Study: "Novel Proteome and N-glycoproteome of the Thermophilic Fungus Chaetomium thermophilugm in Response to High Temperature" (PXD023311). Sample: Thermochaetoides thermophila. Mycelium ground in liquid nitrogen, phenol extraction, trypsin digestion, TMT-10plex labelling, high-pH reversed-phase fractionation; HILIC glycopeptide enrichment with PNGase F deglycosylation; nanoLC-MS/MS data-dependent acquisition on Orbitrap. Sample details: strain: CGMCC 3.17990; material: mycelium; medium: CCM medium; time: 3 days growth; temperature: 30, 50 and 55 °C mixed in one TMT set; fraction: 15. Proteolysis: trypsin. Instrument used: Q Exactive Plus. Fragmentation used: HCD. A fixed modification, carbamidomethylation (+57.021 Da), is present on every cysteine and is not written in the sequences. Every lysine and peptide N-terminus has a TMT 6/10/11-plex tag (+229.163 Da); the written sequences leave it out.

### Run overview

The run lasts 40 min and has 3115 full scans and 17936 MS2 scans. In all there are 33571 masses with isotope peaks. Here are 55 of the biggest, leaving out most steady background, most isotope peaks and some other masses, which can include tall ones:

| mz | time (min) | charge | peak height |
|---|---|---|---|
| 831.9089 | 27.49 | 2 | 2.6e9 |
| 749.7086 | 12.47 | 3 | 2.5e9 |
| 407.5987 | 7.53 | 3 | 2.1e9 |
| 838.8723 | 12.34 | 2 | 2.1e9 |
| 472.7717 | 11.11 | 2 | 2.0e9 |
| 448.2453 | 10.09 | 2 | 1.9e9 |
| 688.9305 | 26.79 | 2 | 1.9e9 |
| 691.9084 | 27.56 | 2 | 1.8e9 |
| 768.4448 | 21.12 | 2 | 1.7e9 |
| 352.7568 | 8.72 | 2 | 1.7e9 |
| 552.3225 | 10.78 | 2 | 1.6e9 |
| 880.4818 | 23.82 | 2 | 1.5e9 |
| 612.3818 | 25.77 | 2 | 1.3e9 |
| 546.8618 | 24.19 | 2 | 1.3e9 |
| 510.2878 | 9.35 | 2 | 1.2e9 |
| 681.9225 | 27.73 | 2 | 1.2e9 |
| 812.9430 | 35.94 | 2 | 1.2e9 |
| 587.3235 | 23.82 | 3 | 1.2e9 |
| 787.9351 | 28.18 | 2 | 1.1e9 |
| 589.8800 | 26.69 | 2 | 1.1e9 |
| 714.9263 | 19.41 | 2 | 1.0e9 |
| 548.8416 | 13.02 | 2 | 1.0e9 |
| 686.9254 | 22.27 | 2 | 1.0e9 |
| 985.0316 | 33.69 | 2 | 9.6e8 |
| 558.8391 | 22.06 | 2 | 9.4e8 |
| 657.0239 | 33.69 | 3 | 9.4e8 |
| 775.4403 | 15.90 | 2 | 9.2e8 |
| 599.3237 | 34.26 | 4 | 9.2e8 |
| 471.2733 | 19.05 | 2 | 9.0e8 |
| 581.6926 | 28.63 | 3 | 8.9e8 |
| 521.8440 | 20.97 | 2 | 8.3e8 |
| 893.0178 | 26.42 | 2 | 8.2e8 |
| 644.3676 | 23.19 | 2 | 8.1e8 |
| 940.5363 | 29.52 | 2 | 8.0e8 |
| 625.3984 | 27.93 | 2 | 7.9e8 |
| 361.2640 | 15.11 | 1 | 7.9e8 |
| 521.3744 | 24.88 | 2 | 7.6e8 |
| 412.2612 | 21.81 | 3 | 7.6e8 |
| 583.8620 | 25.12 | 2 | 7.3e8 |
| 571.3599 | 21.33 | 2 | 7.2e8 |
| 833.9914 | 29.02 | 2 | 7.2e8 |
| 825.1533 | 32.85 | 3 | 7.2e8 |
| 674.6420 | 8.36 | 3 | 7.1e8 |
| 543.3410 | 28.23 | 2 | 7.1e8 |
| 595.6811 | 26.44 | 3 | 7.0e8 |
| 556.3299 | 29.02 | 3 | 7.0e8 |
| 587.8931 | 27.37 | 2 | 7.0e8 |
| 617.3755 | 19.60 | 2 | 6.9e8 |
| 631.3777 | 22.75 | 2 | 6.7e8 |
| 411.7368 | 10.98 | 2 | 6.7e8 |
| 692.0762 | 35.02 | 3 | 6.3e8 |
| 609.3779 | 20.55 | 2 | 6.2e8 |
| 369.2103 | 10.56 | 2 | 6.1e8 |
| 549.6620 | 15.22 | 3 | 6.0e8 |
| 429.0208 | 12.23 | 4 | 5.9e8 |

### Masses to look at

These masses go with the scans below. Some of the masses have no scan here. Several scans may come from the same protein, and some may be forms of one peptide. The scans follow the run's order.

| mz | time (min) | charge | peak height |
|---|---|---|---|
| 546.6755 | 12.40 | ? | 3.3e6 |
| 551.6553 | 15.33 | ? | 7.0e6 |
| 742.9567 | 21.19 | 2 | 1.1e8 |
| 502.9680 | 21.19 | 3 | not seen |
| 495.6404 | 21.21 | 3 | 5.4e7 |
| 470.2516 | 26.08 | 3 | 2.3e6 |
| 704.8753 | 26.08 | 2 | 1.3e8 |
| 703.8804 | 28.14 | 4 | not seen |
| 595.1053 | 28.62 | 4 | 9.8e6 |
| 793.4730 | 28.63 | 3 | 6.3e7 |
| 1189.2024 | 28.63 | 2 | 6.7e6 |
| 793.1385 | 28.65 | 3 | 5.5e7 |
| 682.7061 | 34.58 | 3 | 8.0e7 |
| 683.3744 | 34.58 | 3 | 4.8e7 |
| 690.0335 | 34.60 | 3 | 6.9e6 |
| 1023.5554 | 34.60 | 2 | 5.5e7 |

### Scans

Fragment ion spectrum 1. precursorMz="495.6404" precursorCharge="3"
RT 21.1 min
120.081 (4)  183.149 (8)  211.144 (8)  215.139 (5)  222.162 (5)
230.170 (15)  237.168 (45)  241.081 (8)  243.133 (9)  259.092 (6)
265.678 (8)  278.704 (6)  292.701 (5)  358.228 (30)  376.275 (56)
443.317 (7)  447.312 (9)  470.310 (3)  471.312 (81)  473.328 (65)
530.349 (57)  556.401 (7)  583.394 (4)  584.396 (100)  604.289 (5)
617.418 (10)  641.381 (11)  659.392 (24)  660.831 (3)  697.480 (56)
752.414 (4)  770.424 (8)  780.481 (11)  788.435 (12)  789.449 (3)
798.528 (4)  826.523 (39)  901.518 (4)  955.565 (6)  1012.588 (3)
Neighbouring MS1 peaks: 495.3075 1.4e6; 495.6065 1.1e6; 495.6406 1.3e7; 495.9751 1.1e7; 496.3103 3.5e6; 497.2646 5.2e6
Assigned peaks:
ion	m/z
b3	584.396
b2	471.312
y2	473.328
y3	530.349
y1	376.275
b4	697.480
y2++	237.168
b5	826.523
b1	358.228
y4	659.392
intact tag	230.170
y5	788.435
y4-H2O	641.381
int. LE	243.133
y3++	265.678
int. EE-H2O	241.081
y5-H2O	770.424
a2	443.317
a3	556.401
b6	955.565
int. EE	259.092
int. LE-CO	215.139
a5	798.528
y6	901.518
b7	1012.588
Rank 1: QIILEEGPK
Reliability: confident
Other contenders: nothing close

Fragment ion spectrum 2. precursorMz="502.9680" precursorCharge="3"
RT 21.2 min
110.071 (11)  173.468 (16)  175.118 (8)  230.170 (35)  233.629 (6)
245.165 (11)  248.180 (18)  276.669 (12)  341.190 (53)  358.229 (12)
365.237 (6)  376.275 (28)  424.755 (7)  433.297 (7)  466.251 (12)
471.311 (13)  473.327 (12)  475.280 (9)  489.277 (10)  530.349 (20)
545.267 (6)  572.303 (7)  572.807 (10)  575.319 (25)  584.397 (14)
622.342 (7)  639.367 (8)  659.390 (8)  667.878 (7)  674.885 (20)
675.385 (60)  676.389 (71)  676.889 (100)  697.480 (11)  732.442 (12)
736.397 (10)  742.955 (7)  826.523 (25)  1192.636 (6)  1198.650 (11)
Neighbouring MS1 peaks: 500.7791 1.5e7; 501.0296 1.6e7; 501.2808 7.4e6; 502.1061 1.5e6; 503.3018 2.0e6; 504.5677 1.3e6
Against scan 1, the neutral mass is about 21.98 Da heavier. Recurring here: that scan's b1, b2, b3, b4, b5, y1, y2 and y3.
Assigned peaks:
ion	m/z
y4++	341.190
intact tag	230.170
y1	376.275
b5	826.523
y3	530.349
b3	584.397
b2	471.311
b1	358.229
y2	473.327
b4	697.480
Rank 1: QIILEEGPK with a sodium ion in place of a proton (+21.982 Da); the site is not settled
Reliability: fairly confident
Other contenders: nothing close

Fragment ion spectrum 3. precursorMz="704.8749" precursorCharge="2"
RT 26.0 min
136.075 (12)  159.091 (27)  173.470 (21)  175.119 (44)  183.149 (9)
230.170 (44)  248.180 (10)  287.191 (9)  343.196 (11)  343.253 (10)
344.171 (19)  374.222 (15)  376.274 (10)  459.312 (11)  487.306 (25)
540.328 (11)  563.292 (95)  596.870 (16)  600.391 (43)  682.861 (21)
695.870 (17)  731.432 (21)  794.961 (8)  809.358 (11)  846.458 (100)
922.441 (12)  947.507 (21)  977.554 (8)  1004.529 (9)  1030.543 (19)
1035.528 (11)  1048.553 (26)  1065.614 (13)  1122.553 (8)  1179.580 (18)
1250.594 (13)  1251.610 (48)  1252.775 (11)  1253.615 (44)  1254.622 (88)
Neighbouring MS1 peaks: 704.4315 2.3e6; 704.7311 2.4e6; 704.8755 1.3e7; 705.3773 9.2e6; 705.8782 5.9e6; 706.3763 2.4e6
Assigned peaks:
ion	m/z
b6	846.458
y4	563.292
intact tag	230.170
y1	175.119
b4	600.391
imm. W	159.091
b8	1048.553
b3	487.306
b7	947.507
b5	731.432
b8-H2O	1030.543
y2-NH3	344.171
precursor-H2O++	695.870
b2	374.222
y7	922.441
y8	1035.528
a3	459.312
y6	809.358
b1	287.191
y9	1122.553
Rank 1: GSLIMDTTWR
Reliability: confident
Other contenders: nothing close

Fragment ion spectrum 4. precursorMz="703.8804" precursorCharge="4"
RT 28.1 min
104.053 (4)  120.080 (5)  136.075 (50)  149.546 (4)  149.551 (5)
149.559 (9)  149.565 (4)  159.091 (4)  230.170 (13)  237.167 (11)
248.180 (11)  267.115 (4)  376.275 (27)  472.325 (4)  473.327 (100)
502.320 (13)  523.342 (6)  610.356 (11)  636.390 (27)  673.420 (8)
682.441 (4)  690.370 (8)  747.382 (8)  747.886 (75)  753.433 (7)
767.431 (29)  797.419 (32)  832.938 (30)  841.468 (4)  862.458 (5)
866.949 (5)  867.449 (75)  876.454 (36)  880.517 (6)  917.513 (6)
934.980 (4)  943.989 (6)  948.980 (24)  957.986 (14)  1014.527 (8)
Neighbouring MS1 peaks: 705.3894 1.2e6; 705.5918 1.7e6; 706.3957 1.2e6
Assigned peaks:
ion	m/z
y2	473.327
b12-H2O++	867.449
b9++	747.886
imm. Y	136.075
b12++	876.454
b10++	797.419
b11++	832.938
y3	636.390
y1	376.275
b13-H2O++	948.980
b13++	957.986
intact tag	230.170
b5++	502.320
y2++	237.167
b7++	610.356
b8++	690.370
b14++	1014.527
imm. M	104.053
Rank 1: KYGPVSECDVASYIM[Oxidation]YPK picked at isotope +2
Reliability: fairly confident
Other contenders: nothing close

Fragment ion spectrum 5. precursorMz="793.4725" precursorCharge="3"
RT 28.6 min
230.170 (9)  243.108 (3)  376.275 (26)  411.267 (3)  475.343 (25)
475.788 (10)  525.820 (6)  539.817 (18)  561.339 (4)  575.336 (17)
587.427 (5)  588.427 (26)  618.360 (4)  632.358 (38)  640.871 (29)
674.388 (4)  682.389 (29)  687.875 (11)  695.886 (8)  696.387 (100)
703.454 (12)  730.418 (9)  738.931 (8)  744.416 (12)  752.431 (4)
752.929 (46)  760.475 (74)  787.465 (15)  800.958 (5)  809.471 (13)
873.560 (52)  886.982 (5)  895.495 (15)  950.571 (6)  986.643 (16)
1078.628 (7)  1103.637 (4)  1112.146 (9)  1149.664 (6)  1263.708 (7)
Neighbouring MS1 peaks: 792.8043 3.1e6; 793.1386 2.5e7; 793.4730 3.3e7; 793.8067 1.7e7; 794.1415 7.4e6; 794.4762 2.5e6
Assigned peaks:
ion	m/z
b8++	696.387
y5	760.475
y6	873.560
b9++	752.929
b7++	632.358
y3	588.427
y1	376.275
y2	475.343
b5++	539.817
b6++	575.336
y7	986.643
precursor-NH3+++	787.465
b12++	895.495
b10++	809.471
y4	703.454
b9-NH3++	744.416
b8-NH3++	687.875
b4++	475.788
intact tag	230.170
b7	1263.708
b5	1078.628
b4	950.571
b6	1149.664
b12-NH3++	886.982
b1	587.427
b10-NH3++	800.958
int. NQ	243.108
b3++	411.267
Rank 1: KAYEQANQLLGDIVK picked at isotope +1
Reliability: confident
Other contenders: nothing close

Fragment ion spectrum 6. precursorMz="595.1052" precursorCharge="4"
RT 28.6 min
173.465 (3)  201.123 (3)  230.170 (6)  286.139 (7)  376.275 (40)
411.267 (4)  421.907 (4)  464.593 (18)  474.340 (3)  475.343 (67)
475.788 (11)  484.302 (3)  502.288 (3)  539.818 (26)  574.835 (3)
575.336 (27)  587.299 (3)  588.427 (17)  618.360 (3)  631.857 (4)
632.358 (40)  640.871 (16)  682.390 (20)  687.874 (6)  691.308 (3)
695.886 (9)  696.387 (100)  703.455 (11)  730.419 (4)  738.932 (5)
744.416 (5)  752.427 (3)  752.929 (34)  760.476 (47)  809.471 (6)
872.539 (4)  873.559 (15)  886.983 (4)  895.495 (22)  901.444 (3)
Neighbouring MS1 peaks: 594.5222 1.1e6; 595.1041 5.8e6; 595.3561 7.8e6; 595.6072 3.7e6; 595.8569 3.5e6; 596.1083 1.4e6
Assigned peaks:
ion	m/z
b8++	696.387
y2	475.343
y5	760.476
b7++	632.358
y1	376.275
b9++	752.929
b6++	575.336
b5++	539.818
b12++	895.495
y3	588.427
y6	873.559
b4++	475.788
y4	703.455
int. LGD	286.139
b8-NH3++	687.874
intact tag	230.170
b10++	809.471
b9-NH3++	744.416
b12-NH3++	886.983
b3++	411.267
Rank 1: KAYEQANQLLGDIVK
Reliability: confident
Other contenders: nothing close

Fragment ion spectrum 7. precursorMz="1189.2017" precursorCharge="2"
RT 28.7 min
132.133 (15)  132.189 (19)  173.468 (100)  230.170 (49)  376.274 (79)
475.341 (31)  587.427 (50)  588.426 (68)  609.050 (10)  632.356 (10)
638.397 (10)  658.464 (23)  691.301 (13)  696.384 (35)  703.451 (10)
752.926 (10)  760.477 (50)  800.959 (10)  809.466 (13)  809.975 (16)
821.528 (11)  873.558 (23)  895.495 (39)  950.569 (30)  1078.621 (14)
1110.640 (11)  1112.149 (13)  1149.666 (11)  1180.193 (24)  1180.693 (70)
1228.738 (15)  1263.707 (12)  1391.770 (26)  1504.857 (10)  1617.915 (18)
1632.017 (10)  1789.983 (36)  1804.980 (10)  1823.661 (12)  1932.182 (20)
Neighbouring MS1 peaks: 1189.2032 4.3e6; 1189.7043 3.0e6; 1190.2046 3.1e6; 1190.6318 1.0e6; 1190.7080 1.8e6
Same neutral mass as scan 6, in a different charge state and at about the same time. The peaks in common include scan 6's b10++, b12++, y1, y2, y3, y4, y5 and y6.
Assigned peaks:
ion	m/z
y1	376.274
precursor-NH3++	1180.693
y3	588.426
b1	587.427
y5	760.477
intact tag	230.170
b12++	895.495
b12	1789.983
b8++	696.384
y2	475.341
b4	950.569
b8	1391.770
precursor-H2O++	1180.193
y6	873.558
b2	658.464
b10	1617.915
b10++ 13C	809.975
y9	1228.738
b5	1078.621
b10++	809.466
b7	1263.707
b3	821.528
b6	1149.666
b9	1504.857
b9++	752.926
y4	703.451
b10-NH3++	800.959
b7++	632.356
Rank 1: KAYEQANQLLGDIVK
Reliability: confident
Other contenders: nothing close

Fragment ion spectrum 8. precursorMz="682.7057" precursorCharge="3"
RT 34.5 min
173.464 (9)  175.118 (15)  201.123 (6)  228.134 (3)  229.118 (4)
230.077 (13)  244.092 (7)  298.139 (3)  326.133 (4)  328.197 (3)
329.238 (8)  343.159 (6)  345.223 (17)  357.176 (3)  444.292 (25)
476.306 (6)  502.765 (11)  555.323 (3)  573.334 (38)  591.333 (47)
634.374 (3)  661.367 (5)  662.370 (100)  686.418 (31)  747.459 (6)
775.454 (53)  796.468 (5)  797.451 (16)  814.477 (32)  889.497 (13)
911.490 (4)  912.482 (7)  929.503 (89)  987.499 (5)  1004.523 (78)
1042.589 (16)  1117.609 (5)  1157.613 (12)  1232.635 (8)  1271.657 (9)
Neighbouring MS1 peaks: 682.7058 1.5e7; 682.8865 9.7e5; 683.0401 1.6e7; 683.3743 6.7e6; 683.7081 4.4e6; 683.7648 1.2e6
Assigned peaks:
ion	m/z
b4	662.370
y8	929.503
b7	1004.523
b5	775.454
b3	591.333
y5	573.334
y7	814.477
y6	686.418
y4	444.292
y3	345.223
y7-NH3	797.451
y9	1042.589
y1	175.118
b6	889.497
int. ND	230.077
y10	1157.613
y11	1271.657
b1	329.238
b9	1232.635
y8-NH3	912.482
int. DQ	244.092
int. DI-CO	201.123
a5	747.459
int. LND	343.159
b2	476.306
b7-NH3	987.499
b8	1117.609
y7-H2O	796.468
int. DI	229.118
y8-H2O	911.490
int. IDQ	357.176
y5-H2O	555.323
a4	634.374
int. LN	228.134
y3-NH3	328.197
Rank 1: VFDALNDIDQLEVGIR
Reliability: confident
Other contenders: nothing close

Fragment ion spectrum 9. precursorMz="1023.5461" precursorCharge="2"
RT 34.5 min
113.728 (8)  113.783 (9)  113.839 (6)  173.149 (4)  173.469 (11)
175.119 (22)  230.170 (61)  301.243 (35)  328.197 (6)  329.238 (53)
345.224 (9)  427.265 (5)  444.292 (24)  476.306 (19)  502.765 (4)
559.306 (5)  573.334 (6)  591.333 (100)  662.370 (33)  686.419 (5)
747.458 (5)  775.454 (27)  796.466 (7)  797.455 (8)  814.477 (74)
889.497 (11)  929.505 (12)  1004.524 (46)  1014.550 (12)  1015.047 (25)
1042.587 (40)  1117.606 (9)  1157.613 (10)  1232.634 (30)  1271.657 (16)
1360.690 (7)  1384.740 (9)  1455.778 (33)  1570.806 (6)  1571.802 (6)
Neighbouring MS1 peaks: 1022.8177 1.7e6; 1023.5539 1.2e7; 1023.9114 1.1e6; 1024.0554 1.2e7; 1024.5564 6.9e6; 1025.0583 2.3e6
Same neutral mass as scan 8, in a different charge state and at about the same time. Shared peaks include that scan's y4, y5, y6, y7, y8, y9, y10 and y11.
Assigned peaks:
ion	m/z
b3	591.333
y7	814.477
intact tag	230.170
b1	329.238
b7	1004.524
y9	1042.587
a1	301.243
y13	1455.778
b4	662.370
b9	1232.634
b5	775.454
precursor-NH3++	1015.047
y4	444.292
y1	175.119
b2	476.306
y11	1271.657
precursor-H2O++	1014.550
y8	929.505
b6	889.497
y10	1157.613
y3	345.224
y12	1384.740
b8	1117.606
y7-NH3	797.455
y7-H2O	796.466
b10	1360.690
y5	573.334
y14 13C	1571.802
y14	1570.806
y3-NH3	328.197
a5	747.458
y4-NH3	427.265
y6	686.419
Rank 1: VFDALNDIDQLEVGIR
Reliability: fairly confident
Other contenders: nothing close

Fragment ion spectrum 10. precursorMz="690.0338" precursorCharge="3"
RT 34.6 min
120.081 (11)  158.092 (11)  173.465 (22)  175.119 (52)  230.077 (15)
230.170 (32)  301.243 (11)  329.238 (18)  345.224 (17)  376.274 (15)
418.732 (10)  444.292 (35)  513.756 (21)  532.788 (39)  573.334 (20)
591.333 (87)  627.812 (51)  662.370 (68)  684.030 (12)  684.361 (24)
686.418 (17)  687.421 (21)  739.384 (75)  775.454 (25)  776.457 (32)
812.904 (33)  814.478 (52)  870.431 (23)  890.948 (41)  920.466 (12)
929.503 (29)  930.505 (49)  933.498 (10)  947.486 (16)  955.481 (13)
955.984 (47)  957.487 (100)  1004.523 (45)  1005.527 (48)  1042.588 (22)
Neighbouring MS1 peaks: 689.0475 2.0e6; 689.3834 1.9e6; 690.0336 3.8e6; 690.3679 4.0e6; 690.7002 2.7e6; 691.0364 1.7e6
Compared with scan 8, the neutral mass is about 21.98 Da heavier. Recurring here: that scan's b5, b7, y1, y3, y4, y5, y6 and y7.
Assigned peaks:
ion	m/z
b3	591.333
y13++	739.384
b4	662.370
y1	175.119
y7	814.478
b7 13C	1005.527
b7	1004.523
y9++	532.788
y4	444.292
intact tag	230.170
b5	775.454
precursor-NH3+++	684.361
y15++	870.431
y5	573.334
b1	329.238
y6	686.418
y3	345.224
int. ND	230.077
precursor-H2O+++	684.030
a1	301.243
imm. F	120.081
y1-NH3	158.092
Rank 1: VFDALNDIDQLEVGIR, carrying a sodium ion in place of a proton (+21.982 Da) at an undetermined site
Reliability: fairly confident
Other contenders: nothing close

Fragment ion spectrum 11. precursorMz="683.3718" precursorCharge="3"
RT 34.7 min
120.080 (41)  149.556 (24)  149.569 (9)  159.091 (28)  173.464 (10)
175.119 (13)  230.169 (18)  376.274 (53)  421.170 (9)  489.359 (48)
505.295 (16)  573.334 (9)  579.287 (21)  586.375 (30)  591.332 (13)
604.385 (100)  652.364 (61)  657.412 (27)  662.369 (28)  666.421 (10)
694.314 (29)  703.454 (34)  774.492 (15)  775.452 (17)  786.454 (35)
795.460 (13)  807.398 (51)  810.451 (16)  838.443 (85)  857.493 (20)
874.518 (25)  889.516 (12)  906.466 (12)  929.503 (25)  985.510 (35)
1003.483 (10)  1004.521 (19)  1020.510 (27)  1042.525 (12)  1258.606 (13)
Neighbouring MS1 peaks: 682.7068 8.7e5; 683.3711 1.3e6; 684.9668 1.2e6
Assigned peaks:
ion	m/z
imm. F	120.080
b4	662.369
y8	929.503
b7	1004.521
intact tag	230.169
b5	775.452
y1	175.119
b3	591.332
y5	573.334
Rank 1: VFDALNDIDQLEVGIR picked at isotope +2
Reliability: fairly confident
Other contenders: nothing close

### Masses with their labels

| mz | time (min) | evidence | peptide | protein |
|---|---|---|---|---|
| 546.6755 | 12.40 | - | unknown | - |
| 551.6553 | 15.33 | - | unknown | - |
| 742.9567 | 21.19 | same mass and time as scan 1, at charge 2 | QIILEEGPK | Pyruvate carboxylase (G0SHQ5) |
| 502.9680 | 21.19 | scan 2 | QIILEEGPK, carrying a sodium ion in place of a proton (+21.982 Da) at an undetermined site | Pyruvate carboxylase (G0SHQ5) |
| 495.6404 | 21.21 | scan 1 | QIILEEGPK | Pyruvate carboxylase (G0SHQ5) |
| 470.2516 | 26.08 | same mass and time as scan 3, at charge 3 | GSLIMDTTWR | Pyruvate carboxylase (G0SHQ5) |
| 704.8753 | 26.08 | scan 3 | GSLIMDTTWR | Pyruvate carboxylase (G0SHQ5) |
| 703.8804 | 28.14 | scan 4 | KYGPVSECDVASYIM[Oxidation]YPK picked at isotope +2 | Pyruvate carboxylase (G0SHQ5) |
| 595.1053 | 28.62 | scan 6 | KAYEQANQLLGDIVK | Pyruvate carboxylase (G0SHQ5) |
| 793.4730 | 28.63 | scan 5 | KAYEQANQLLGDIVK picked at isotope +1 | Pyruvate carboxylase (G0SHQ5) |
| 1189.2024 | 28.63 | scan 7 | KAYEQANQLLGDIVK | Pyruvate carboxylase (G0SHQ5) |
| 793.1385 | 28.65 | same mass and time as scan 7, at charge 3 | KAYEQANQLLGDIVK | Pyruvate carboxylase (G0SHQ5) |
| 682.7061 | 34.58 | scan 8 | VFDALNDIDQLEVGIR | Pyruvate carboxylase (G0SHQ5) |
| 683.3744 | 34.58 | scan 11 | VFDALNDIDQLEVGIR picked at isotope +2 | Pyruvate carboxylase (G0SHQ5) |
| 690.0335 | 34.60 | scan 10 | VFDALNDIDQLEVGIR with a sodium ion in place of a proton (+21.982 Da); the site is not settled | Pyruvate carboxylase (G0SHQ5) |
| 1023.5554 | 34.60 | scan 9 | VFDALNDIDQLEVGIR | Pyruvate carboxylase (G0SHQ5) |

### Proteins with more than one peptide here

- Scans 1, 2, 3, 4, 5, 6, 7, 8, 9, 10 and 11: 5 peptides of Pyruvate carboxylase (CTHT_0073000, G0SHQ5, Chaetomium thermophilum). These scans cover residues 555-563, 574-583, 688-703, 901-915 and 1006-1023 of its 1192 residues.